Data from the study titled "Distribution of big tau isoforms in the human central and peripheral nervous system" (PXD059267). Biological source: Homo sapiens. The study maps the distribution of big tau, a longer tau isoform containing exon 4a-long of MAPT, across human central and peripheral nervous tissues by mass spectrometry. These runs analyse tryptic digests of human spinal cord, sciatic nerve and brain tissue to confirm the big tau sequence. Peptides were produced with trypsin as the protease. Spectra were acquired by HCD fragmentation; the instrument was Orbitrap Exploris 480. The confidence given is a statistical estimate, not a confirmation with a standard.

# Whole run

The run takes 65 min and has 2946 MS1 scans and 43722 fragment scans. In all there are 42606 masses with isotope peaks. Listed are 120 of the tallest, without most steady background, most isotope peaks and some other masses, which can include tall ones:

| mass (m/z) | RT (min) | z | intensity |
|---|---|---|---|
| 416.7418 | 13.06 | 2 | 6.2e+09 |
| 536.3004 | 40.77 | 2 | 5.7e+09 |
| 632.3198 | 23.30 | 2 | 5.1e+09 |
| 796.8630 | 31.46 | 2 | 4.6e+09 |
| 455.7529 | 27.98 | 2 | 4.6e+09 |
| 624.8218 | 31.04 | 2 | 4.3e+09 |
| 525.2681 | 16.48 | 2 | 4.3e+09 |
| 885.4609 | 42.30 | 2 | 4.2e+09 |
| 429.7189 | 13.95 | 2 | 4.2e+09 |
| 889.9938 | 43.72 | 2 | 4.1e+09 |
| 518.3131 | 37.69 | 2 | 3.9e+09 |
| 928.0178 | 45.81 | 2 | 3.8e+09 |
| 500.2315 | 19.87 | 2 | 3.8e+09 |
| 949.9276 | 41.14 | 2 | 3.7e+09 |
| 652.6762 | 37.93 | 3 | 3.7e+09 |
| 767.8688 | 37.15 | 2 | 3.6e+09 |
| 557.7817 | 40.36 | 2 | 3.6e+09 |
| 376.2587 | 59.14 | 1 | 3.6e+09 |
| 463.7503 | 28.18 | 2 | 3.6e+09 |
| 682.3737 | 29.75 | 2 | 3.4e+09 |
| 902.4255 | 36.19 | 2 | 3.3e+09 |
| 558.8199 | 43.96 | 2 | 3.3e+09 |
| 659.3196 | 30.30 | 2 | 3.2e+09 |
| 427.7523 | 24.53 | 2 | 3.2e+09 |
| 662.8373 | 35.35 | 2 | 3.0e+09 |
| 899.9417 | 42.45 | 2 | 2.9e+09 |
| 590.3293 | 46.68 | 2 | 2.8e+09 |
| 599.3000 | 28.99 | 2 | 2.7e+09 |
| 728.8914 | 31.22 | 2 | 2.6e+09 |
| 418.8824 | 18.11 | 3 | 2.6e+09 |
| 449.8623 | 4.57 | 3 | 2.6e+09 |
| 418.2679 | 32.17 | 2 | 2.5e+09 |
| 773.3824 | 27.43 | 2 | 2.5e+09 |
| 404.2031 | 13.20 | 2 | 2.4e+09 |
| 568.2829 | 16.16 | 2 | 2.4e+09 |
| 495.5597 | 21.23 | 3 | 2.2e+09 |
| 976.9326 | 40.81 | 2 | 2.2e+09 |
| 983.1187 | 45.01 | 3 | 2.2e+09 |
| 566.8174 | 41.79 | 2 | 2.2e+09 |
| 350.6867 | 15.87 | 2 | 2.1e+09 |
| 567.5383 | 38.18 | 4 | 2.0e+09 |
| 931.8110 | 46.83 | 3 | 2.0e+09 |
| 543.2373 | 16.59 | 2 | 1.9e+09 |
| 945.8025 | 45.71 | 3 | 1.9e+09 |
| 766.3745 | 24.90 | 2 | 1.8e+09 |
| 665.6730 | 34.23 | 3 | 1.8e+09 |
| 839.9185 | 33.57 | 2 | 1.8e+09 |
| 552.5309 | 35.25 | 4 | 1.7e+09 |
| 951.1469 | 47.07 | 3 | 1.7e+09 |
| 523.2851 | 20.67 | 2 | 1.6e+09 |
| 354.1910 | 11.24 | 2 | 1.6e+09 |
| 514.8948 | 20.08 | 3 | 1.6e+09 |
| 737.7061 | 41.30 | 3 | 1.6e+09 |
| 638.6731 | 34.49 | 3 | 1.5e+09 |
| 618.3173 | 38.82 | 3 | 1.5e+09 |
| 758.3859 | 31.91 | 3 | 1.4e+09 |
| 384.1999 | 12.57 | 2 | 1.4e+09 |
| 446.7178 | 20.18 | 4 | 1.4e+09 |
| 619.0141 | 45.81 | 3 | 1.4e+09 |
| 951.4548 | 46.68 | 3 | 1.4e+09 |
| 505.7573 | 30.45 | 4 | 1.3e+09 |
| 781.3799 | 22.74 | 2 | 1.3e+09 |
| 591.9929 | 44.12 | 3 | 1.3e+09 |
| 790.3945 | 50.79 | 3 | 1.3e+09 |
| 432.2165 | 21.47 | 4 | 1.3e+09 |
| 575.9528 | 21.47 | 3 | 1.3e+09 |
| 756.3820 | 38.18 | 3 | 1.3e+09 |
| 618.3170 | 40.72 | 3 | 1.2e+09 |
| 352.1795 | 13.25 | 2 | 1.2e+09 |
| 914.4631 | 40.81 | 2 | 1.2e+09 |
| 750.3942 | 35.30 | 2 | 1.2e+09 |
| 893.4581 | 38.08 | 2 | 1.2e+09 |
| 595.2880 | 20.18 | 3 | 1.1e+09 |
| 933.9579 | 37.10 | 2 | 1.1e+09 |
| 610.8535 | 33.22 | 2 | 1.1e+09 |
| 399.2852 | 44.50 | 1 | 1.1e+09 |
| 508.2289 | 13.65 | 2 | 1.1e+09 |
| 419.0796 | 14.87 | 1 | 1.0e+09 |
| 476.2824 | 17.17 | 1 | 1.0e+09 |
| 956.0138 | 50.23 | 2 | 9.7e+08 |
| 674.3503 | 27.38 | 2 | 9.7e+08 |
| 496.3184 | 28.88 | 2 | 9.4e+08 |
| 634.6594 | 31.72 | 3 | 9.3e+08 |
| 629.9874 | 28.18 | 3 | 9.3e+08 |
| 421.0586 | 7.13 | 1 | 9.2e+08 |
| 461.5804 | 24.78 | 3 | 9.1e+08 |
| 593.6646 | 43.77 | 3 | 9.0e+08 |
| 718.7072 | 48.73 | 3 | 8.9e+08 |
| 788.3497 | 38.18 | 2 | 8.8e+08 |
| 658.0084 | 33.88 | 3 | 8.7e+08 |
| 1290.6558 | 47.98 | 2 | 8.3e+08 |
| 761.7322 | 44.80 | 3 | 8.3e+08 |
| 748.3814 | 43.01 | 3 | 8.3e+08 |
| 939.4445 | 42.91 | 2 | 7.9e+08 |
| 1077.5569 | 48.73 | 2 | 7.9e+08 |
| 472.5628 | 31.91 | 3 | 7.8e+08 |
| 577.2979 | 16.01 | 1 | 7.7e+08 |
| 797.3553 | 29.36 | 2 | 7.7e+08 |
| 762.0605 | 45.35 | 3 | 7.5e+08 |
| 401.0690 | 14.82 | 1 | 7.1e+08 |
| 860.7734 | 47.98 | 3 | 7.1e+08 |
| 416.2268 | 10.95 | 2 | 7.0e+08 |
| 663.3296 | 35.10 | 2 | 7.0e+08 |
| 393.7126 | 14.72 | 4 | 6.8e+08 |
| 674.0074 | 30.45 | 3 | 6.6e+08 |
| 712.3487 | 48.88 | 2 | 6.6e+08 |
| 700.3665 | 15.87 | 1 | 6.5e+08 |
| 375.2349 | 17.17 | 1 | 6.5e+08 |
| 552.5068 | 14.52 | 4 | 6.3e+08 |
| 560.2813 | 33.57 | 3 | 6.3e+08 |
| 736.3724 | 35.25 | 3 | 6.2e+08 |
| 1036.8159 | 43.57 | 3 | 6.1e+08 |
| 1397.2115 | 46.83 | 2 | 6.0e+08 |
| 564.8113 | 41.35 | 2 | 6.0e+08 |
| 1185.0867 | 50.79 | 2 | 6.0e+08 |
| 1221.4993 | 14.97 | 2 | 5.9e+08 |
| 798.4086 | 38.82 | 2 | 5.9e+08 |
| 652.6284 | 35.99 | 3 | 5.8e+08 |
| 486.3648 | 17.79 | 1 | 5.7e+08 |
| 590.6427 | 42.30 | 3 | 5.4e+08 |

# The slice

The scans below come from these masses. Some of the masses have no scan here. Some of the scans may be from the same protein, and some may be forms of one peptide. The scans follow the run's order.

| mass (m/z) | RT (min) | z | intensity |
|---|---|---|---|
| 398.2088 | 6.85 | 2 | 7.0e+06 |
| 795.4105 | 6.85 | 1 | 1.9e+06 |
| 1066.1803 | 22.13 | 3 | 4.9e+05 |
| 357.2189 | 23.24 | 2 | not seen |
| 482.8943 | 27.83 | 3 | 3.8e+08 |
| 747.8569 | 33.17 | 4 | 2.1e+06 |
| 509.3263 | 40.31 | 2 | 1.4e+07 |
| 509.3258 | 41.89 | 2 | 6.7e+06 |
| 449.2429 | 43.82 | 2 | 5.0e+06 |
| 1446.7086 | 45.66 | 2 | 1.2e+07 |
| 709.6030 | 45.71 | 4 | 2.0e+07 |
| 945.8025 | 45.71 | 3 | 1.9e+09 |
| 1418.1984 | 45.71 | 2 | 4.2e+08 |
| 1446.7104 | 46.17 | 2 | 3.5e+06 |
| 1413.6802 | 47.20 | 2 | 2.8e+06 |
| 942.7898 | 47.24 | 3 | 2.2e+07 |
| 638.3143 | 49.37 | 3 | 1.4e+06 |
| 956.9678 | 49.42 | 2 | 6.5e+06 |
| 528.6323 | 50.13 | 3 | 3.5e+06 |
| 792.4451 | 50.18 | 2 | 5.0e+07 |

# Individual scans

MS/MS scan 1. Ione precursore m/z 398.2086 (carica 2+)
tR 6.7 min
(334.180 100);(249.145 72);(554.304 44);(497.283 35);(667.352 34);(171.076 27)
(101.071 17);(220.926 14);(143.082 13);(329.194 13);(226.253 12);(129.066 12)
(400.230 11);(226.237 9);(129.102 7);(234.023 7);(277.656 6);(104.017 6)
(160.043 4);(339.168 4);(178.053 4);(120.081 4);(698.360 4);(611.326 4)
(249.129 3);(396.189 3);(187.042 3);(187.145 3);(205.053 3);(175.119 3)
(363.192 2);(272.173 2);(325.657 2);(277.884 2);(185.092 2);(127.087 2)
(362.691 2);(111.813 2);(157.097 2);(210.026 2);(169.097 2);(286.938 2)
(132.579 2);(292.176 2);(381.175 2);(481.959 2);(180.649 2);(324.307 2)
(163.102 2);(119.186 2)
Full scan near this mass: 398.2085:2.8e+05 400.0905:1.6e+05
Explained peaks: 175.119 (y1); 272.173 (y2); 329.194 (y3); 400.230 (y4); 497.283 (y5); 249.145 (y5^2+); 554.304 (y6); 277.656 (y6^2+); 396.189 (b5); 339.168 (SPGP internal)
Possible sequences: {"GSPGPAGPR": 0.99}
Source protein: Collagen alpha-1(III) chain (COL3A1, P02461)

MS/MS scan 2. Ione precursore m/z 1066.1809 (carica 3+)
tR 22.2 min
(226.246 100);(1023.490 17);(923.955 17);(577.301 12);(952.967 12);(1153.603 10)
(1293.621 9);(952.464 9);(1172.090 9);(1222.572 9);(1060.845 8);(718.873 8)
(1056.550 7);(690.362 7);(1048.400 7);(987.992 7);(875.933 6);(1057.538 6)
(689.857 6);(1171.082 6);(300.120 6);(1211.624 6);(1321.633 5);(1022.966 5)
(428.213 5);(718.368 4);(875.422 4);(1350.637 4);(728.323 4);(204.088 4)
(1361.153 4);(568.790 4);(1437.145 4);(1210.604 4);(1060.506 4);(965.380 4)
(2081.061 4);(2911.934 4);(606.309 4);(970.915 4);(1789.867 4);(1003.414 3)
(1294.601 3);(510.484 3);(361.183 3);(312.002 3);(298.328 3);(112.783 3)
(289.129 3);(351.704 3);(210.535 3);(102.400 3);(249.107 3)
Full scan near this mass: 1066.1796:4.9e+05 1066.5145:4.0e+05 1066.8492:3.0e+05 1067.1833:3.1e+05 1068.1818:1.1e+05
Explained peaks: 361.183 (y3); 1056.550 (y10); 1153.603 (y11); 577.301 (y11^2+); 1210.604 (y12); 689.857 (y14^2+); 718.368 (y15^2+); 875.422 (y19^2+); 923.955 (y20^2+); 952.464 (y21^2+); 987.992 (y22^2+); 1171.082 (y26^2+); 1023.490 (y34^3+); 1222.572 (b14); 1293.621 (b15); 1350.637 (b16); 568.790 (y11-NH3^2+); 1060.506 (p-NH3^3+); 300.120 (P[Oxidation]GE internal); 428.213 (P[Oxidation]GEK internal); 690.362 (y14^2+ isotope); 952.967 (y21^2+ isotope); 1060.845 (p-NH3^3+ isotope)
Possible sequences: {"GAP[Oxidation]GEKGEGGPP[Oxidation]GVAGPP[Oxidation]GGSGPAGPP[Oxidation]GP[Oxidation]QGVKGER": 0.35}
Source protein: Collagen alpha-1(III) chain (COL3A1, P02461), if the peptide is right

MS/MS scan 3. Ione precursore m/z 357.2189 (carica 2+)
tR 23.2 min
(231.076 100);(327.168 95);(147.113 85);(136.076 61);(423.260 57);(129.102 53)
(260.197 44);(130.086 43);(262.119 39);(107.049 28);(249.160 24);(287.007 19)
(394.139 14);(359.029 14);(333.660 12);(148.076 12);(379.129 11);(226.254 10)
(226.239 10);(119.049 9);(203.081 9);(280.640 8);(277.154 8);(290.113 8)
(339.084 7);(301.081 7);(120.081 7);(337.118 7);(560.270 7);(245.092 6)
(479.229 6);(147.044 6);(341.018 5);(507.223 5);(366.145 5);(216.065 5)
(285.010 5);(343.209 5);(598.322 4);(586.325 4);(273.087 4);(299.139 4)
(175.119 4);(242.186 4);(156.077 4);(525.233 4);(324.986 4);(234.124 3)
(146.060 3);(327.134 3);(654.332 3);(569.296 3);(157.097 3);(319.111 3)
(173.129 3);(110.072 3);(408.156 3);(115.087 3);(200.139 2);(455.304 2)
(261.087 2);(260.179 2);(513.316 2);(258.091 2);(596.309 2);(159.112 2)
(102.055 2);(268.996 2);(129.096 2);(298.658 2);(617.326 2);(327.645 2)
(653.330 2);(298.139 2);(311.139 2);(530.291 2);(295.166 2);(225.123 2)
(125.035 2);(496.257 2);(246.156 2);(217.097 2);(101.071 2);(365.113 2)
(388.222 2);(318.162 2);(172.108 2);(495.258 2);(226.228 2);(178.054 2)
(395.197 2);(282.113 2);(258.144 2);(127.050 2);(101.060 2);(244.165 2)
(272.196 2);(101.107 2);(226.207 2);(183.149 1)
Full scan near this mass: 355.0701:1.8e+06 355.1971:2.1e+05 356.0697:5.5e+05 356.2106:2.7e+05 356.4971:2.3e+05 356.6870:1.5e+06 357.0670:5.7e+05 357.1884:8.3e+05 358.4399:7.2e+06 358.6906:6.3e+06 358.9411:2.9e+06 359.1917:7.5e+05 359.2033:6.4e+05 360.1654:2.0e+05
Explained peaks: 175.119 (y1); 246.156 (y2); 343.209 (y3); 513.316 (y5); 258.144 (b3); 173.129 (a2)
Possible sequences: {"LSGLPAR": 0.35}
Source protein: Putative hydroxypyruvate isomerase (HYI, Q5T013), if the peptide is right

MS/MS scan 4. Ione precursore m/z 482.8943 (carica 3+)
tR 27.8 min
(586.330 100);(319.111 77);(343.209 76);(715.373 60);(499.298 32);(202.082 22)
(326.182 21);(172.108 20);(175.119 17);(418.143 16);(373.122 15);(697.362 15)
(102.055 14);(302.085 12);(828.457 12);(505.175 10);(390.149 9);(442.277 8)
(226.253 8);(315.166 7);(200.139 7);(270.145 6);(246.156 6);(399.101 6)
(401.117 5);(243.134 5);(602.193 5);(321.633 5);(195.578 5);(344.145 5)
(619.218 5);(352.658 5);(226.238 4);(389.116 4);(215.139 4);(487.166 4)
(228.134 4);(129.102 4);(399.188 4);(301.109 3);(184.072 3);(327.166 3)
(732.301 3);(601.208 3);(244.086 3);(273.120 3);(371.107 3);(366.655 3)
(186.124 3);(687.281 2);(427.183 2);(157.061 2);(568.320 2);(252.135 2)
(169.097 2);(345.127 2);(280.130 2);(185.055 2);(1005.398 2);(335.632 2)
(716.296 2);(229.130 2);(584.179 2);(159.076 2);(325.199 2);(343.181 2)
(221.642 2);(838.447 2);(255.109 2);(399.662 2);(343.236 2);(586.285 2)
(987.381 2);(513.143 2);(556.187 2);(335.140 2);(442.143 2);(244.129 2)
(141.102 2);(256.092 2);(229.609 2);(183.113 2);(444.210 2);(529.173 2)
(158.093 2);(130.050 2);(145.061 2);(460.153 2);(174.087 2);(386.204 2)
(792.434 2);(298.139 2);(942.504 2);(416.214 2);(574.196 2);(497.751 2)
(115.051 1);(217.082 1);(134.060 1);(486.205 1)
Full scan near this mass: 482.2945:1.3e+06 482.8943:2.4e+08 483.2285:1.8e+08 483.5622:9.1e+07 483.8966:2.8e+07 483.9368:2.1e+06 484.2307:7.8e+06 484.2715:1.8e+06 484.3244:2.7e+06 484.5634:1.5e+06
Explained peaks: 175.119 (y1); 246.156 (y2); 732.301 (y5); 366.655 (y5^2+); 200.139 (b2); 444.210 (b4); 715.373 (b7); 158.093 (y1-NH3); 229.130 (y2-NH3); 183.113 (b2-NH3); 427.183 (b4-NH3); 697.362 (b7-H2O); 416.214 (a4); 102.055 (E immonium)
Possible sequences: {"KAEDTAVYYC[Carbamidomethyl]AR": 0.30}
Source protein: Immunoglobulin heavy variable 7-4-1 (IGHV7-4-1, A0A0J9YVY3), if the peptide is right

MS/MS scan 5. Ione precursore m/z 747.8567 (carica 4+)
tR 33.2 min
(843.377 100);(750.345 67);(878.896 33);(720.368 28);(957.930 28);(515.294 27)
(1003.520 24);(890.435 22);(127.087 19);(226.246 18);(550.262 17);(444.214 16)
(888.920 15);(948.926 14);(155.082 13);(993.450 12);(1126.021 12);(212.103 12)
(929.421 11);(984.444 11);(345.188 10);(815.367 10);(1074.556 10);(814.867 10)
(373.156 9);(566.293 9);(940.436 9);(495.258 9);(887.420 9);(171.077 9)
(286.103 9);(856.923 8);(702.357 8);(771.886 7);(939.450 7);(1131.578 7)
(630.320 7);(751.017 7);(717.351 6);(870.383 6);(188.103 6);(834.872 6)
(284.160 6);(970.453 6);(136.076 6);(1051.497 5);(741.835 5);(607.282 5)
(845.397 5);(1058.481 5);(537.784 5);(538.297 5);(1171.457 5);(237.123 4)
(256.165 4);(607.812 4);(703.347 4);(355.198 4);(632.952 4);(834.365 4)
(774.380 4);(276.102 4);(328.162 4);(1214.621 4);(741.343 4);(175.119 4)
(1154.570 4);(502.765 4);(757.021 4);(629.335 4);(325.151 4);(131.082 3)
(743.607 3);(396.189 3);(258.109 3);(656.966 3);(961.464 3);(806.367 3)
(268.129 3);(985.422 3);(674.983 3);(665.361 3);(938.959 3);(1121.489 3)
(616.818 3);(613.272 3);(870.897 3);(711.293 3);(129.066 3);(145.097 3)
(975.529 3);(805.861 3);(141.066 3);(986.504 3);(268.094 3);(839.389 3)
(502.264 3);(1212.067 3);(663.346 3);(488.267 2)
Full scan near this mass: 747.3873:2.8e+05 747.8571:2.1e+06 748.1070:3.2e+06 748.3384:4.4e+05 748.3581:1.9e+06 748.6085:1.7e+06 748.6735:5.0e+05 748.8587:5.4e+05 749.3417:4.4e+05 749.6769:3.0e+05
Explained peaks: 175.119 (y1); 345.188 (y3); 515.294 (y5); 630.320 (y6); 717.351 (y7); 774.380 (y8); 887.420 (y9); 444.214 (y9^2+); 1058.481 (y11); 750.345 (y15^2+); 814.867 (y16^2+); 843.377 (y17^2+); 878.896 (y18^2+); 929.421 (y19^2+); 957.930 (y20^2+); 993.450 (y21^2+); 757.021 (y24^3+); 155.082 (b2); 268.129 (b3); 325.151 (b4); 550.262 (b6); 607.282 (b7); 720.368 (b8); 890.435 (b10); 1003.520 (b11); 1074.556 (b12); 1131.578 (b13); 1051.497 (b23^2+); 328.162 (y3-NH3); 984.444 (y10-NH3); 741.343 (y15-H2O^2+); 741.835 (y15-NH3^2+); 805.861 (y16-H2O^2+); 834.365 (y17-H2O^2+); 834.872 (y17-NH3^2+); 948.926 (y20-H2O^2+); 1126.021 (y24-H2O^2+); 702.357 (b8-H2O); 703.347 (b8-NH3); 1214.621 (b14-H2O); 127.087 (a2); 975.529 (a11); 743.607 (p-NH3^4+); 129.066 (AG internal); 171.077 (P[Oxidation]G internal); 258.109 (AGE internal); 284.160 (GLP[Oxidation] internal); 355.198 (P[Oxidation]GLA internal); 396.189 (P[Oxidation]GPQ internal); 566.293 (P[Oxidation]GPQGL internal); 613.272 (P[Oxidation]GRDGN internal); 806.367 (y16-H2O^2+ isotope); 815.367 (y16^2+ isotope)
Possible sequences: {"GPP[Oxidation]GPQGLP[Oxidation]GLAGTAGEP[Oxidation]GRDGNP[Oxidation]GSDGLP[Oxidation]GR": 0.65}
Source protein: Collagen alpha-1(III) chain (COL3A1, P02461), if the peptide is right

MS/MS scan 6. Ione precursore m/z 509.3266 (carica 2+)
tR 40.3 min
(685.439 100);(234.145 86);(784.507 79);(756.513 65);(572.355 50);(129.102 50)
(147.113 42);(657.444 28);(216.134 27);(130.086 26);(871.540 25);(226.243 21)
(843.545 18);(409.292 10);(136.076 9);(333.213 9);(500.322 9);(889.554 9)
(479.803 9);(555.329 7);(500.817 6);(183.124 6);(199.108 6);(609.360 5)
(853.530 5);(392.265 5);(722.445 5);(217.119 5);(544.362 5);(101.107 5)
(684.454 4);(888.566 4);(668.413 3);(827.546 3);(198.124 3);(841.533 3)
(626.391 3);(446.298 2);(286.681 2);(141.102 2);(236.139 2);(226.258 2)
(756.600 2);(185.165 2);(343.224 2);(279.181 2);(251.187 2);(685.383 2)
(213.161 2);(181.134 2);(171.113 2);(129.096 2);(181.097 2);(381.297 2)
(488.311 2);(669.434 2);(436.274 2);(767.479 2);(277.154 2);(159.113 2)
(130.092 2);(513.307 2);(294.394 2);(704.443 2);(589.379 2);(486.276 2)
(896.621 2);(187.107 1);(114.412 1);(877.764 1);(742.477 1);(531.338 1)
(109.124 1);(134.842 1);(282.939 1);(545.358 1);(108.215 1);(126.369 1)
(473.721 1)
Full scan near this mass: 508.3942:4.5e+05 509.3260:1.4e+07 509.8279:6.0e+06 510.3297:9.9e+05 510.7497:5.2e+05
Explained peaks: 147.113 (y1); 234.145 (y2); 333.213 (y3); 446.298 (y4); 609.360 (y5); 409.292 (b3); 572.355 (b4); 286.681 (b4^2+); 685.439 (b5); 343.224 (b5^2+); 784.507 (b6); 871.540 (b7); 436.274 (b7^2+); 129.102 (y1-H2O); 130.086 (y1-NH3); 216.134 (y2-H2O); 217.119 (y2-NH3); 392.265 (b3-NH3); 555.329 (b4-NH3); 668.413 (b5-NH3); 767.479 (b6-NH3); 853.530 (b7-H2O); 381.297 (a3); 544.362 (a4); 657.444 (a5); 756.513 (a6); 843.545 (a7); 500.322 (p-H2O^2+); 500.817 (p-NH3^2+); 159.113 (VS-CO internal); 185.165 (LV-CO internal); 187.107 (VS internal); 213.161 (LV internal); 277.154 (YL internal); 101.107 (K immonium); 136.076 (Y immonium)
Possible sequences: {"[Delta:H(2)C(2)]-LLRYLVSK": 0.75}

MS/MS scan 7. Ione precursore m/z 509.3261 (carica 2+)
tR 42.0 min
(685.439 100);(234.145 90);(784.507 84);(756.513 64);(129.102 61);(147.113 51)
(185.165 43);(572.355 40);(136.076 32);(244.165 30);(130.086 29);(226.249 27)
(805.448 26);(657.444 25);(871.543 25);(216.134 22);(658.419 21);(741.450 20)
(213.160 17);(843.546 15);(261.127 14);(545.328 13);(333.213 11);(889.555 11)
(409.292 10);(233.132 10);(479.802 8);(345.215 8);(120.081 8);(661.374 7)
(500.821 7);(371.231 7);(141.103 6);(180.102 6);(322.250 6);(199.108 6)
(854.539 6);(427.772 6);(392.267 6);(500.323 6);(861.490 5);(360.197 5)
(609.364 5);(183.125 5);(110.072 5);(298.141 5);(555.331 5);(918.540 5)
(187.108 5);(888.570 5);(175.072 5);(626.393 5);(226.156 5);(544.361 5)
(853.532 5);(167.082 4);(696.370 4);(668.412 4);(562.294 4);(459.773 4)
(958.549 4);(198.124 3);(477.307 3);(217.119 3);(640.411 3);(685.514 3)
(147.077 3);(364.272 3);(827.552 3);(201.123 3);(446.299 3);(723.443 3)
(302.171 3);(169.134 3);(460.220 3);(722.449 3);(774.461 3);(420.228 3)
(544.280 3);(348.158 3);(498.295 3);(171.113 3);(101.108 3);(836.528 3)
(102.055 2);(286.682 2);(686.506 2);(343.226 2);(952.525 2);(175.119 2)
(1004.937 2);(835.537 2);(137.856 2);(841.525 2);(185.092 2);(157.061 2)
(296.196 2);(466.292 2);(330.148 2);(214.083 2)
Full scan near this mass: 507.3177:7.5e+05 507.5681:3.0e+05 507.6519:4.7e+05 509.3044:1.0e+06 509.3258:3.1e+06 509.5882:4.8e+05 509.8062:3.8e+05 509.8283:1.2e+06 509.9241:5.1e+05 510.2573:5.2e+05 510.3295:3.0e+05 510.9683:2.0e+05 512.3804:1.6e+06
Explained peaks: 147.113 (y1); 234.145 (y2); 333.213 (y3); 446.299 (y4); 609.364 (y5); 409.292 (b3); 572.355 (b4); 286.682 (b4^2+); 685.439 (b5); 343.226 (b5^2+); 784.507 (b6); 871.543 (b7); 129.102 (y1-H2O); 130.086 (y1-NH3); 216.134 (y2-H2O); 217.119 (y2-NH3); 392.267 (b3-NH3); 555.331 (b4-NH3); 668.412 (b5-NH3); 853.532 (b7-H2O); 544.361 (a4); 657.444 (a5); 756.513 (a6); 843.546 (a7); 500.323 (p-H2O^2+); 185.165 (LV-CO internal); 187.108 (VS internal); 213.160 (LV internal); 101.108 (K immonium); 136.076 (Y immonium); 500.821 (p-H2O^2+ isotope)
Possible sequences: {"[Delta:H(2)C(2)]-LLRYLVSK": 0.75}

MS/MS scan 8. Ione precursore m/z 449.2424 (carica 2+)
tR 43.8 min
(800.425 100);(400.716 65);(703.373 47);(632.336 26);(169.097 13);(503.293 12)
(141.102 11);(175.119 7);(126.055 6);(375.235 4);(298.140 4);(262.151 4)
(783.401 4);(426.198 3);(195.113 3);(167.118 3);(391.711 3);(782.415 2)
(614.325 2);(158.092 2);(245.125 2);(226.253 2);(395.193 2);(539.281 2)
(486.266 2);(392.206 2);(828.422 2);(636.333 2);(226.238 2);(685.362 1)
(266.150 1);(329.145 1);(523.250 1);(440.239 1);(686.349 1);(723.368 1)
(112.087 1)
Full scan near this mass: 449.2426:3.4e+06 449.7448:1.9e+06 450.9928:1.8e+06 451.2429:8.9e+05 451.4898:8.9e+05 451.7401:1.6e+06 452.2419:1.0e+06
Explained peaks: 175.119 (y1); 262.151 (y2); 375.235 (y3); 503.293 (y4); 632.336 (y5); 703.373 (y6); 800.425 (y7); 400.716 (y7^2+); 195.113 (b2); 266.150 (b3); 395.193 (b4); 523.250 (b5); 636.333 (b6); 723.368 (b7); 158.092 (y1-NH3); 245.125 (y2-NH3); 486.266 (y4-NH3); 614.325 (y5-H2O); 685.362 (y6-H2O); 686.349 (y6-NH3); 782.415 (y7-H2O); 783.401 (y7-NH3); 391.711 (y7-H2O^2+); 392.206 (y7-NH3^2+); 167.118 (a2); 440.239 (p-H2O^2+); 141.102 (PA-CO internal); 169.097 (PA internal); 298.140 (PAE internal); 329.145 (AEQ internal); 426.198 (PAEQ internal); 539.281 (PAEQL internal); 112.087 (R-NH3 immonium)
Possible sequences: {"PPAEQLSR": 0.99}

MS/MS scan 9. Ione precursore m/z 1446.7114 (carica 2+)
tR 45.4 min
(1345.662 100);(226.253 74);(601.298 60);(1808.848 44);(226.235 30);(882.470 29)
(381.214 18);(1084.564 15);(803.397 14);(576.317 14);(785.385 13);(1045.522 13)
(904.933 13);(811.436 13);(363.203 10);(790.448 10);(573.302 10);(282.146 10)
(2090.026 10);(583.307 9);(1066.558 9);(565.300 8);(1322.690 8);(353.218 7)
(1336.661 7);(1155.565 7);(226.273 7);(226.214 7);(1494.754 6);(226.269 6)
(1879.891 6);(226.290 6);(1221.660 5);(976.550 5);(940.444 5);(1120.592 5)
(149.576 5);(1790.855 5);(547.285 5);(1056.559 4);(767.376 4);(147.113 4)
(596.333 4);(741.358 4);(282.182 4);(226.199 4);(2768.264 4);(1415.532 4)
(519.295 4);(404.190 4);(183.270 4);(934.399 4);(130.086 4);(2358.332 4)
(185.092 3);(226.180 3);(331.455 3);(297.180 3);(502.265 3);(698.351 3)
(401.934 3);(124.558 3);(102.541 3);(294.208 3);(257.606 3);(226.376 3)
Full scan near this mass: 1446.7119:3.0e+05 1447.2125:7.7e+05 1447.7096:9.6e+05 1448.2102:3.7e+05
Explained peaks: none
Possible sequences: unknown

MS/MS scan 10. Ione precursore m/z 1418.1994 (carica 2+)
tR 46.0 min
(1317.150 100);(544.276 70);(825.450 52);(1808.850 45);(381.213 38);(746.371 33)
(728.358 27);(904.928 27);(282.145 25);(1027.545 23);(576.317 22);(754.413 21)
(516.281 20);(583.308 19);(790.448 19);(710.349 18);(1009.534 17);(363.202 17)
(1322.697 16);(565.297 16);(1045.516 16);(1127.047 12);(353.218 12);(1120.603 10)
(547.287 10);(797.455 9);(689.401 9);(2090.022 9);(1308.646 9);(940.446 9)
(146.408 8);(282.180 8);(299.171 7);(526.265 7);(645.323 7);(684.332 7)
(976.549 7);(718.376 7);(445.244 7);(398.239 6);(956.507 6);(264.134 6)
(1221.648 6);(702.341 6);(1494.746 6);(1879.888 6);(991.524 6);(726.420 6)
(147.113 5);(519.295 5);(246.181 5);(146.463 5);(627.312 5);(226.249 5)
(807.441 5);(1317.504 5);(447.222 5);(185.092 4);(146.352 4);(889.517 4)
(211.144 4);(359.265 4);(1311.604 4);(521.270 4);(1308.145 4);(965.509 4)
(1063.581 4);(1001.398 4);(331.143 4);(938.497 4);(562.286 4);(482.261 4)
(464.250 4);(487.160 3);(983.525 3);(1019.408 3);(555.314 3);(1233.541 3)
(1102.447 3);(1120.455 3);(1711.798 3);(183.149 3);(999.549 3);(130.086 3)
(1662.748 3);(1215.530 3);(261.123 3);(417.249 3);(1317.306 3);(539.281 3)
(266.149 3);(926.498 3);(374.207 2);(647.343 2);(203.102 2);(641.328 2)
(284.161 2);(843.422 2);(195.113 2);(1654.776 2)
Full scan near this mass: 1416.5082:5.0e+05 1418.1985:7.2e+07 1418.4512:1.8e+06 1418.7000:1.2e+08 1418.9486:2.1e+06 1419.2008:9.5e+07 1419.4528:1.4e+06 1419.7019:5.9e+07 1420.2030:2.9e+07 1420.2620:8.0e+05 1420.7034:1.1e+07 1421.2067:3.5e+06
Explained peaks: 147.113 (y1); 246.181 (y2); 359.265 (y3); 519.295 (y4); 576.317 (y5); 689.401 (y6); 790.448 (y7); 889.517 (y8); 976.549 (y9); 1063.581 (y10); 1120.603 (y11); 1221.648 (y12); 1322.697 (y13); 1494.746 (y15); 1654.776 (y16); 1711.798 (y17); 1808.850 (y18); 904.928 (y18^2+); 1879.888 (y19); 940.446 (y19^2+); 2090.022 (y21); 1045.516 (y21^2+); 1127.047 (y22^2+); 1317.150 (y26^2+); 203.102 (b2); 583.308 (b6); 746.371 (b7); 843.422 (b8); 956.507 (b9); 1027.545 (b10); 130.086 (y1-NH3); 1308.145 (y26-H2O^2+); 1308.646 (y26-NH3^2+); 185.092 (b2-H2O); 282.145 (b3-H2O); 565.297 (b6-H2O); 728.358 (b7-H2O); 938.497 (b9-H2O); 1009.534 (b10-H2O); 555.314 (a6); 718.376 (a7); 999.549 (a10); 183.149 (PL-CO internal); 195.113 (PP internal); 211.144 (PL internal); 261.123 (YP internal); 266.149 (PSV-H2O internal); 282.180 (PLA internal); 284.161 (PSV internal); 331.143 (LGC[Carbamidomethyl] internal); 374.207 (YPL internal); 381.213 (PPSV internal); 445.244 (YPLA internal); 447.222 (PSVY internal); 487.160 (PGC[Carbamidomethyl]GD internal); 544.276 (PPSVY internal); 641.328 (PPSVYP internal)
Possible sequences: {"TTPPSVYPLAPGC[Carbamidomethyl]GDTTGSSVTLGC[Carbamidomethyl]LVK": 0.99}

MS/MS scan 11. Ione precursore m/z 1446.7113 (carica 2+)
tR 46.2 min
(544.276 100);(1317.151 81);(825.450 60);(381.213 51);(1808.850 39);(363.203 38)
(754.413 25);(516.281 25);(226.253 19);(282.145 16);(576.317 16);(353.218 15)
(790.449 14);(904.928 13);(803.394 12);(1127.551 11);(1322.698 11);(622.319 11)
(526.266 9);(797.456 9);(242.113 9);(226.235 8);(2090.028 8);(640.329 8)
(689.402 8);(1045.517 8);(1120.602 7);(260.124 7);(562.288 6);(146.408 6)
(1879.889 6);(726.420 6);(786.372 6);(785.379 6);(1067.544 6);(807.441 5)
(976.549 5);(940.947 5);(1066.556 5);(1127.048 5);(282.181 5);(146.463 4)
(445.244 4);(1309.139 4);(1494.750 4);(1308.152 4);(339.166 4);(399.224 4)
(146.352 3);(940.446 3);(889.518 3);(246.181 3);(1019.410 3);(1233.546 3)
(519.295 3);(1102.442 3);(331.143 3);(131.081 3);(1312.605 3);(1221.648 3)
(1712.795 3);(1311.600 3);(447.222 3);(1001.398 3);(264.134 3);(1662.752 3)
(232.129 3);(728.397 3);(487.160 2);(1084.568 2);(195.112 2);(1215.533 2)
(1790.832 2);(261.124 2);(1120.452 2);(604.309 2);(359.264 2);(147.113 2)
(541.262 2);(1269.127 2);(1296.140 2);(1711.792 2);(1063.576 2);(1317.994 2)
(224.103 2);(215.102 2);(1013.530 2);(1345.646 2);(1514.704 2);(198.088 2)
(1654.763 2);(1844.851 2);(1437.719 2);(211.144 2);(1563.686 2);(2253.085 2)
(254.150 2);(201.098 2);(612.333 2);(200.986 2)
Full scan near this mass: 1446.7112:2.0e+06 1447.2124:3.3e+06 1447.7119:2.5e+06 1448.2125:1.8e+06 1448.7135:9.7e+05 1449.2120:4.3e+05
Explained peaks: 147.113 (y1); 246.181 (y2); 359.264 (y3); 519.295 (y4); 576.317 (y5); 689.402 (y6); 790.449 (y7); 889.518 (y8); 976.549 (y9); 1063.576 (y10); 1120.602 (y11); 1221.648 (y12); 1322.698 (y13); 1437.719 (y14); 1494.750 (y15); 1654.763 (y16); 1711.792 (y17); 1808.850 (y18); 904.928 (y18^2+); 1879.889 (y19); 940.446 (y19^2+); 2090.028 (y21); 1045.517 (y21^2+); 2253.085 (y22); 1127.048 (y22^2+); 1317.151 (y26^2+); 260.124 (b2); 541.262 (b5); 640.329 (b6); 803.394 (b7); 1013.530 (b9); 1084.568 (b10); 1790.832 (y18-H2O); 1308.152 (y26-H2O^2+); 242.113 (b2-H2O); 339.166 (b3-H2O); 622.319 (b6-H2O); 785.379 (b7-H2O); 1066.556 (b10-H2O); 131.081 (a1); 232.129 (a2); 612.333 (a6); 264.134 (PPS-H2O internal); 282.145 (PPS internal); 282.181 (PLA internal); 331.143 (LGC[Carbamidomethyl] internal); 381.213 (PPSV internal); 445.244 (YPLA internal); 447.222 (PSVY internal); 487.160 (PGC[Carbamidomethyl]GD internal); 544.276 (PPSVY internal); 940.947 (y19^2+ isotope); 1127.551 (y22^2+ isotope); 1712.795 (y17 isotope)
Possible sequences: {"[Carbamidomethyl]-TTPPSVYPLAPGC[Carbamidomethyl]GDTTGSSVTLGC[Carbamidomethyl]LVK": 0.35}

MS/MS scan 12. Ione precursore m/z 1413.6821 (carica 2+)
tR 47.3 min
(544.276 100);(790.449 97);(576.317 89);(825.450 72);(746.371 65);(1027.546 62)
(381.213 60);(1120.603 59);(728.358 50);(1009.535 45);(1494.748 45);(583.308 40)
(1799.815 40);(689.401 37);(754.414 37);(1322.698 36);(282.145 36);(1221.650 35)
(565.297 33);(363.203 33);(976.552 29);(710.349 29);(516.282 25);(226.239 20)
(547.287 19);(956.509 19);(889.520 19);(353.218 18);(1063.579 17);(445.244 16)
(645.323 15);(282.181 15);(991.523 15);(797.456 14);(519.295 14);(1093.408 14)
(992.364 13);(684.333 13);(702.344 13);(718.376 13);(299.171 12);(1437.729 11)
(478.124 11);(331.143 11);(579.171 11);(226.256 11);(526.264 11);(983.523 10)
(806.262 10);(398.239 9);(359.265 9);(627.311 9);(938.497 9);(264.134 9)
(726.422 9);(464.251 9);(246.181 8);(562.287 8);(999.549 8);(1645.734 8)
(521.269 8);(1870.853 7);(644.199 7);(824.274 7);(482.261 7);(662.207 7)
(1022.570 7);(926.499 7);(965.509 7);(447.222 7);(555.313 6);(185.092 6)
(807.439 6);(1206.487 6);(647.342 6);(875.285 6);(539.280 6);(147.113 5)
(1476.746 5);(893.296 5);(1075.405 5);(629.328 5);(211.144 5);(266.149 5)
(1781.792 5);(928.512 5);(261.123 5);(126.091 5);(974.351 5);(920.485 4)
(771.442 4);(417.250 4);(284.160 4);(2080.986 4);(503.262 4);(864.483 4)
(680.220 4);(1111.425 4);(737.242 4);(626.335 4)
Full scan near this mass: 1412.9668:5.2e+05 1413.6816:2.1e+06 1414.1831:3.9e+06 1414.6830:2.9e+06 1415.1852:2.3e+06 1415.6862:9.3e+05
Against scan 10, this peptide measures about 9.03 Da lighter. Recurring here: scan 10's y7, y8, y9, y10, y11, y12, y13 and y15. Moved by the same mass: that scan's y16 to 1645.734, y18 to 1799.815, y19 to 1870.853, y21 to 2080.986.
Explained peaks: 147.113 (y1); 246.181 (y2); 359.265 (y3); 519.295 (y4); 576.317 (y5); 689.401 (y6); 790.449 (y7); 889.520 (y8); 976.552 (y9); 1063.579 (y10); 1120.603 (y11); 1221.650 (y12); 1322.698 (y13); 1437.729 (y14); 1494.748 (y15); 1645.734 (y16); 1799.815 (y18); 1870.853 (y19); 2080.986 (y21); 583.308 (b6); 746.371 (b7); 956.509 (b9); 1027.546 (b10); 1476.746 (y15-H2O); 1781.792 (y18-H2O); 185.092 (b2-H2O); 282.145 (b3-H2O); 565.297 (b6-H2O); 728.358 (b7-H2O); 938.497 (b9-H2O); 1009.535 (b10-H2O); 555.313 (a6); 718.376 (a7); 928.512 (a9); 999.549 (a10); 211.144 (PL internal); 261.123 (YP internal); 266.149 (PSV-H2O internal); 282.181 (PLA internal); 284.160 (PSV internal); 331.143 (LGC[Carbamidomethyl] internal); 381.213 (PPSV internal); 445.244 (YPLA internal); 447.222 (PSVY internal); 478.124 (PGC[Trioxidation]GD internal); 544.276 (PPSVY internal); 579.171 (PGC[Trioxidation]GDT internal)
Possible sequences: {"TTPPSVYPLAPGC[Trioxidation]GDTTGSSVTLGC[Carbamidomethyl]LVK": 0.90}

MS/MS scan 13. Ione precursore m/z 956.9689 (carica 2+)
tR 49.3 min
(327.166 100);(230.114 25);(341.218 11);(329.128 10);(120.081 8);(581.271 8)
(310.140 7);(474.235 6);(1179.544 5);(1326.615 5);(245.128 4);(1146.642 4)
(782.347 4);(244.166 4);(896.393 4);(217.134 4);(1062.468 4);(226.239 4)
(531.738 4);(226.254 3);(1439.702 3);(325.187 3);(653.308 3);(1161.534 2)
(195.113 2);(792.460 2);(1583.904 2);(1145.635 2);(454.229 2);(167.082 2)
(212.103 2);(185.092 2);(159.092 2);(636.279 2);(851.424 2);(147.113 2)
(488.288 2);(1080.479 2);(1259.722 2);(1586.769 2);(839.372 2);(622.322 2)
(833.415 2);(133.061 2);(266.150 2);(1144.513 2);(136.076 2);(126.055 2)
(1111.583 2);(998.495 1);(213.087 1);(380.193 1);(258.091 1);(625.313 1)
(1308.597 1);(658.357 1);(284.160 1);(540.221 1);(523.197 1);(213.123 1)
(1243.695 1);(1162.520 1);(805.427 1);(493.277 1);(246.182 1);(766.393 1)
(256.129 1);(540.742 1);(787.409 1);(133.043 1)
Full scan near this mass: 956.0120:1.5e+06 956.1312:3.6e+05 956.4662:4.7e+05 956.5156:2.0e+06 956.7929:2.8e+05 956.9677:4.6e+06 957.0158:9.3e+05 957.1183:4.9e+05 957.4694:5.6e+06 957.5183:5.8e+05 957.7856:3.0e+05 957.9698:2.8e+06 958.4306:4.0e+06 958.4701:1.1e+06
Explained peaks: 133.061 (y1); 230.114 (y2); 327.166 (y3); 474.235 (y4); 258.091 (b2); 329.128 (b3); 540.221 (b5); 653.308 (b6); 782.347 (b7); 839.372 (b8); 896.393 (b9); 1080.479 (b11); 1179.544 (b12); 1326.615 (b13); 1439.702 (b14); 1586.769 (b15); 212.103 (y2-H2O); 213.087 (y2-NH3); 310.140 (y3-NH3); 523.197 (b5-NH3); 636.279 (b6-NH3); 1062.468 (b11-H2O); 1161.534 (b12-H2O); 1162.520 (b12-NH3); 1308.597 (b13-H2O); 133.043 (a1); 625.313 (a6); 167.082 (PS-H2O internal); 185.092 (PS internal); 195.113 (PP internal); 217.134 (FP-CO internal); 245.128 (FP internal); 266.150 (PAP internal); 284.160 (PSV internal); 325.187 (PNL internal); 380.193 (PAPN internal); 454.229 (PNLE internal); 493.277 (PAPNL internal); 622.322 (PAPNLE internal); 120.081 (F immonium)
Possible sequences: {"C[Carbamidomethyl]PAPNLEGGPSVFIFPPN": 0.99}

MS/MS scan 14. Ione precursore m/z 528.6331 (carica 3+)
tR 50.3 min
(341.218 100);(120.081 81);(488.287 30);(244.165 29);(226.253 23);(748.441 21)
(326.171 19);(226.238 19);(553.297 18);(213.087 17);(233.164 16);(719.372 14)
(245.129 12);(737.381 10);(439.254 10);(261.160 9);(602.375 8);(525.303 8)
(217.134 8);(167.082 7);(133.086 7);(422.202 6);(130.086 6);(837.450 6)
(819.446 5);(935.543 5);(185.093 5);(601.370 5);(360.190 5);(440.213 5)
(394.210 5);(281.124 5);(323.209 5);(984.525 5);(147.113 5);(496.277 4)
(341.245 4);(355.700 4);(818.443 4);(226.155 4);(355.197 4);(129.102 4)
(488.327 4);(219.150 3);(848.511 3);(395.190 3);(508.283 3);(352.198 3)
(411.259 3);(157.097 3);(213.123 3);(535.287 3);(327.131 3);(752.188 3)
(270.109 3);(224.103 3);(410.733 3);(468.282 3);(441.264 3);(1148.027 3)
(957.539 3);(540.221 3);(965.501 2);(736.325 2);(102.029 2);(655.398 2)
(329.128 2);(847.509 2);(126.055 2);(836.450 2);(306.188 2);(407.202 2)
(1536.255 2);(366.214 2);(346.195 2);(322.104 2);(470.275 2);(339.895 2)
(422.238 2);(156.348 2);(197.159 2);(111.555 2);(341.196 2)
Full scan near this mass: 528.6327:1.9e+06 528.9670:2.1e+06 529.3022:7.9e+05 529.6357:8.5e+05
Explained peaks: 147.113 (y1); 244.165 (y2); 341.218 (y3); 488.287 (y4); 601.370 (y5); 748.441 (y6); 847.509 (y7); 213.087 (b2); 326.171 (b3); 439.254 (b4); 496.277 (b5); 553.297 (b6); 737.381 (b8); 836.450 (b9); 129.102 (y1-H2O); 130.086 (y1-NH3); 226.155 (y2-H2O); 323.209 (y3-H2O); 470.275 (y4-H2O); 366.214 (y6-NH3^2+); 535.287 (b6-H2O); 719.372 (b8-H2O); 818.443 (b9-H2O); 965.501 (b10-H2O); 185.093 (a2); 411.259 (a4); 468.282 (a5); 525.303 (a6); 217.134 (FP-CO internal); 233.164 (FI-CO internal); 245.129 (FP internal); 261.160 (FI internal); 120.081 (F immonium)
Possible sequences: {"PDLLGGPSVFIFPPK": 0.99}

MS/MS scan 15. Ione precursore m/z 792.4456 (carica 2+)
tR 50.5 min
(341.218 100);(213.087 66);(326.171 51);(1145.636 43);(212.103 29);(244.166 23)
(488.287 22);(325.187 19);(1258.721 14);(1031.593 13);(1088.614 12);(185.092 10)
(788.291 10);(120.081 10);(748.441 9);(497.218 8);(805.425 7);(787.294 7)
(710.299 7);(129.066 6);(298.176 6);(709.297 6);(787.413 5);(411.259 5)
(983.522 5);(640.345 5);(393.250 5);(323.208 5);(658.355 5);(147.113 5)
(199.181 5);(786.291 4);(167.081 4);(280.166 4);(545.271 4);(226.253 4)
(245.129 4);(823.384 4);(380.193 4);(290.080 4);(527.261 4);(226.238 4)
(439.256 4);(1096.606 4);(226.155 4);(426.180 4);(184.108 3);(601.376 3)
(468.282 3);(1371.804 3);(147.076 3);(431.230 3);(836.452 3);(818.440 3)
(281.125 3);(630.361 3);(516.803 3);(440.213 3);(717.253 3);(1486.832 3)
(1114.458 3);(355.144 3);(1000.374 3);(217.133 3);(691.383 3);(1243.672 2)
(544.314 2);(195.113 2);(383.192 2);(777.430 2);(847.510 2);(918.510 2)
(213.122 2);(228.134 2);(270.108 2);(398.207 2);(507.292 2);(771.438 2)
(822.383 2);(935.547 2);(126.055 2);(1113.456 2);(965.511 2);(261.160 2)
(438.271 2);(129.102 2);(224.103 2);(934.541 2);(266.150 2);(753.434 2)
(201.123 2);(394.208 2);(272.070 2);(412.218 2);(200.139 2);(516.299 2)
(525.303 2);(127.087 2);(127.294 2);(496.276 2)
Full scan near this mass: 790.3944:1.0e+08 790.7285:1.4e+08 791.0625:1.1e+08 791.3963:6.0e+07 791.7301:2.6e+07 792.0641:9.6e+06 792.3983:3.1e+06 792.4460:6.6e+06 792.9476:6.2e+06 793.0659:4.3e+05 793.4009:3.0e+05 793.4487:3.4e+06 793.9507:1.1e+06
Same neutral mass as scan 14, in a different charge state and at about the same time. The peaks in common include scan 14's b9, y1, y2, y3, y4, y5, y6 and y7.
Explained peaks: 147.113 (y1); 244.166 (y2); 341.218 (y3); 488.287 (y4); 601.376 (y5); 748.441 (y6); 847.510 (y7); 934.541 (y8); 1031.593 (y9); 516.299 (y9^2+); 1088.614 (y10); 1145.636 (y11); 1258.721 (y12); 1371.804 (y13); 1486.832 (y14); 213.087 (b2); 326.171 (b3); 439.256 (b4); 496.276 (b5); 836.452 (b9); 983.522 (b10); 1096.606 (b11); 1243.672 (b12); 129.102 (y1-H2O); 226.155 (y2-H2O); 323.208 (y3-H2O); 507.292 (y9-H2O^2+); 818.440 (b9-H2O); 965.511 (b10-H2O); 185.092 (a2); 298.176 (a3); 411.259 (a4); 468.282 (a5); 195.113 (PP internal); 212.103 (GGP internal); 217.133 (FP-CO internal); 228.134 (LGG internal); 245.129 (FP internal); 261.160 (FI internal); 325.187 (LGGP internal); 431.230 (PSVF internal); 544.314 (PSVFI internal); 691.383 (PSVFIF internal); 120.081 (F immonium); 935.547 (y8 isotope)
Possible sequences: {"PDLLGGPSVFIFPPK": 0.99}

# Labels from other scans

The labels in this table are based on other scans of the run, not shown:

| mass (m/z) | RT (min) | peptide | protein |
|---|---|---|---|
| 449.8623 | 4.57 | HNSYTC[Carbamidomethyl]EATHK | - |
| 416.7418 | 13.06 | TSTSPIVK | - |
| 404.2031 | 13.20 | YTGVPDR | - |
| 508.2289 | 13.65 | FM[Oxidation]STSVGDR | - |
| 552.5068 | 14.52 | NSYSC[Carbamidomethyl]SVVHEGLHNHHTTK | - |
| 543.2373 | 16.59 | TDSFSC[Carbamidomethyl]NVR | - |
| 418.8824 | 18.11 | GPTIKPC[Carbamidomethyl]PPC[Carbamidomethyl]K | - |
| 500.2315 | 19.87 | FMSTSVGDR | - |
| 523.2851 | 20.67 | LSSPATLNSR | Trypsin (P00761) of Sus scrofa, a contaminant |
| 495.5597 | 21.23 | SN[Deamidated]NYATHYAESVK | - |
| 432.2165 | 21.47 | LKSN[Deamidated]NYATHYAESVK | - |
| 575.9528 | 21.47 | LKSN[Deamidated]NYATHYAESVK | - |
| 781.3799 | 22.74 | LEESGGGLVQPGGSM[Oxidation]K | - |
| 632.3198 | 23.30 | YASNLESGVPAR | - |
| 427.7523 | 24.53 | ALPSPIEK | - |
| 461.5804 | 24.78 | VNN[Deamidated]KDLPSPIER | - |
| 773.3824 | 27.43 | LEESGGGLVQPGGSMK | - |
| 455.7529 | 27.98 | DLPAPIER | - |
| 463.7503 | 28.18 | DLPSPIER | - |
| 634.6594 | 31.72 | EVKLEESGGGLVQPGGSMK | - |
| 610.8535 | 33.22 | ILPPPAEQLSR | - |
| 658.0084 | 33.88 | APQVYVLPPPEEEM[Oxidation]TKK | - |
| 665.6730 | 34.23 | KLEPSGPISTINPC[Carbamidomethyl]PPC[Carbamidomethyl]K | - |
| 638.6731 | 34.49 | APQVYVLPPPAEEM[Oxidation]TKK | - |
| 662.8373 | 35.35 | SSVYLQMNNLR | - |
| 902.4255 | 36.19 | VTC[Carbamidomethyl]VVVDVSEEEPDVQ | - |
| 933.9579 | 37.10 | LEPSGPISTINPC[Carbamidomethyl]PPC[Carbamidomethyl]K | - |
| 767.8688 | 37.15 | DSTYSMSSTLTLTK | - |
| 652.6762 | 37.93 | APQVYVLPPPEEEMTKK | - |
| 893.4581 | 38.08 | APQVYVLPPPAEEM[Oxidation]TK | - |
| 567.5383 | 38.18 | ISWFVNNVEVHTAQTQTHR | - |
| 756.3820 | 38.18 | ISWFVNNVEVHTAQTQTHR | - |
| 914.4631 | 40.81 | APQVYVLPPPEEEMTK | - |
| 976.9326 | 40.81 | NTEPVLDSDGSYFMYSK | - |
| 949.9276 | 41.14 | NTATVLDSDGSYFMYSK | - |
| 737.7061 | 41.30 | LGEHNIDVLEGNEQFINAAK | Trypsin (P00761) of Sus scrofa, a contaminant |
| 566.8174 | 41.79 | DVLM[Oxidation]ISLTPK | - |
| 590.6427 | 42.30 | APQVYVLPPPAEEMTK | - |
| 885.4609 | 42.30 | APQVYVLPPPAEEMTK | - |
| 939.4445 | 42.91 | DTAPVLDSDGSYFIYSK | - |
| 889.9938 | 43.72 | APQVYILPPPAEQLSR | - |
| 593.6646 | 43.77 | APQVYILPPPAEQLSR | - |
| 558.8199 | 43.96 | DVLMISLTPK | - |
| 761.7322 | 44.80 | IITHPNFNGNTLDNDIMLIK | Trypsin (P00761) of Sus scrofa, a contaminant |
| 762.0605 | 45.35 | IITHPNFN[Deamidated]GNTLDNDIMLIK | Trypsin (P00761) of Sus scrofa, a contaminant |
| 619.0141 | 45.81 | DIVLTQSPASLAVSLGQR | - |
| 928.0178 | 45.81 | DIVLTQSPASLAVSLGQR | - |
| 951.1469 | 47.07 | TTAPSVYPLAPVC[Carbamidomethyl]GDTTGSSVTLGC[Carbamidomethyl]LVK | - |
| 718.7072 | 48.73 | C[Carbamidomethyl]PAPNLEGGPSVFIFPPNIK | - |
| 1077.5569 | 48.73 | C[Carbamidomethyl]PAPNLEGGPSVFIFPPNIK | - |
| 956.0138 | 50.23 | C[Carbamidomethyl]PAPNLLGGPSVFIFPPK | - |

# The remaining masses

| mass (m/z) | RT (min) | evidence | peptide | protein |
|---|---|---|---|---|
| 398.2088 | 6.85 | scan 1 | GSPGPAGPR | COL3A1 |
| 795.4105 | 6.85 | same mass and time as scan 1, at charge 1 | GSPGPAGPR | COL3A1 |
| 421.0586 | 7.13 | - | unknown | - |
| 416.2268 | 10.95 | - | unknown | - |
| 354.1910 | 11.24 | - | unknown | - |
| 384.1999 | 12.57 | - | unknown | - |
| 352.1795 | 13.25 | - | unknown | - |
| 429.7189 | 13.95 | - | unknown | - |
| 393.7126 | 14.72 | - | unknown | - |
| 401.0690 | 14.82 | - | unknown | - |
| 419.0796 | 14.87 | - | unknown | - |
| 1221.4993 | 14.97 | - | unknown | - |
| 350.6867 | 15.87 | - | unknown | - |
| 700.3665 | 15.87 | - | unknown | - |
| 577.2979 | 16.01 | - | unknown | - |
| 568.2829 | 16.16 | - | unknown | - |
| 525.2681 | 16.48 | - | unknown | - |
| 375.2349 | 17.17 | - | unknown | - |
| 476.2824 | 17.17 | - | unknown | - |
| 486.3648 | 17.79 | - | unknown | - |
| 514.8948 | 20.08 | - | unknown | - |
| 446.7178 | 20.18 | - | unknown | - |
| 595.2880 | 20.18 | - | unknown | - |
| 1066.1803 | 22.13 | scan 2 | GAP[Oxidation]GEKGEGGPP[Oxidation]GVAGPP[Oxidation]GGSGPAGPP[Oxidation]GP[Oxidation]QGVKGER (only a guess) | COL3A1, if the peptide is right |
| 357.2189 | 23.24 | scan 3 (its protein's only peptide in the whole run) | LSGLPAR (only a guess) | HYI, if the peptide is right (rests on one peptide) |
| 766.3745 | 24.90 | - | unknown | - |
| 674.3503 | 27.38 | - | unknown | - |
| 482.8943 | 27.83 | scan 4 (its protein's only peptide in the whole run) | KAEDTAVYYC[Carbamidomethyl]AR (only a guess) | IGHV7-4-1, if the peptide is right (rests on one peptide) |
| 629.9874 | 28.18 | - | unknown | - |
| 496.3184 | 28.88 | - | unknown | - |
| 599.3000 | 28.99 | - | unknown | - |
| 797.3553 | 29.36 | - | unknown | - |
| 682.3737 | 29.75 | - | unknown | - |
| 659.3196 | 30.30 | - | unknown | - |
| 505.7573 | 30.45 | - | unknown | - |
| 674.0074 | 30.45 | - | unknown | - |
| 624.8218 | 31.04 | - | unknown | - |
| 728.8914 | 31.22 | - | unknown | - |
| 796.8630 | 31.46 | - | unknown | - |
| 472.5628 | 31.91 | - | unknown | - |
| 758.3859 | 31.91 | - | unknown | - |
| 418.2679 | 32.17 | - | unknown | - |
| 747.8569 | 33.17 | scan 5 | GPP[Oxidation]GPQGLP[Oxidation]GLAGTAGEP[Oxidation]GRDGNP[Oxidation]GSDGLP[Oxidation]GR (uncertain) | COL3A1, if the peptide is right |
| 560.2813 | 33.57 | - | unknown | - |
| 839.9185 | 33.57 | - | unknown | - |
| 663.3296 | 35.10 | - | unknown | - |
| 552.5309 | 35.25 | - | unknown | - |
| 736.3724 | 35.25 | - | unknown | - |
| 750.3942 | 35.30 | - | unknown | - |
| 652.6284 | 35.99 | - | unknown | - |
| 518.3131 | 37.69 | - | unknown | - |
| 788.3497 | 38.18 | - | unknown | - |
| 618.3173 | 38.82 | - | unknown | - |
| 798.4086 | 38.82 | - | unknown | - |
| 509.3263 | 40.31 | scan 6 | [Delta:H(2)C(2)]-LLRYLVSK (uncertain) | - |
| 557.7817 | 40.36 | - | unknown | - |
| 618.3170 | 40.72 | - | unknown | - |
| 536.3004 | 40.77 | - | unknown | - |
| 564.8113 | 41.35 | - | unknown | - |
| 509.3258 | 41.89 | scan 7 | [Delta:H(2)C(2)]-LLRYLVSK (uncertain) | - |
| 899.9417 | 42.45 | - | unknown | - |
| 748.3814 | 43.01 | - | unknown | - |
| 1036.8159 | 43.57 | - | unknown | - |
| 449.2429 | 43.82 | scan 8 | PPAEQLSR | - |
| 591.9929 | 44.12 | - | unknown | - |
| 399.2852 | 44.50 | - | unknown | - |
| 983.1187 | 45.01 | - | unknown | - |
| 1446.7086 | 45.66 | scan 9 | unknown | - |
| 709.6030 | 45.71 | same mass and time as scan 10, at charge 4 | TTPPSVYPLAPGC[Carbamidomethyl]GDTTGSSVTLGC[Carbamidomethyl]LVK | - |
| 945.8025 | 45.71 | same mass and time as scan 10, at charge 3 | TTPPSVYPLAPGC[Carbamidomethyl]GDTTGSSVTLGC[Carbamidomethyl]LVK | - |
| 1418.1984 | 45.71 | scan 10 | TTPPSVYPLAPGC[Carbamidomethyl]GDTTGSSVTLGC[Carbamidomethyl]LVK | - |
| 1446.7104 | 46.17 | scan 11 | [Carbamidomethyl]-TTPPSVYPLAPGC[Carbamidomethyl]GDTTGSSVTLGC[Carbamidomethyl]LVK (only a guess) | - |
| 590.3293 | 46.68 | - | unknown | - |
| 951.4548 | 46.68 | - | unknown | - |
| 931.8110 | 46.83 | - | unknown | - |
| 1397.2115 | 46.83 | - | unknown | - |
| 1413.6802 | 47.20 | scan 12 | TTPPSVYPLAPGC[Trioxidation]GDTTGSSVTLGC[Carbamidomethyl]LVK | - |
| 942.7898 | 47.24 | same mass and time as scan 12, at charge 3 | TTPPSVYPLAPGC[Trioxidation]GDTTGSSVTLGC[Carbamidomethyl]LVK | - |
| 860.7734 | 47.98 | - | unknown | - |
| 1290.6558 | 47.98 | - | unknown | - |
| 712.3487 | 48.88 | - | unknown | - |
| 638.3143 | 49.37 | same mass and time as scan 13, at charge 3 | C[Carbamidomethyl]PAPNLEGGPSVFIFPPN | - |
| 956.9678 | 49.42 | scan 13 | C[Carbamidomethyl]PAPNLEGGPSVFIFPPN | - |
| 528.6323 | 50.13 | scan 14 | PDLLGGPSVFIFPPK | - |
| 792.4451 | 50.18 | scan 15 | PDLLGGPSVFIFPPK | - |
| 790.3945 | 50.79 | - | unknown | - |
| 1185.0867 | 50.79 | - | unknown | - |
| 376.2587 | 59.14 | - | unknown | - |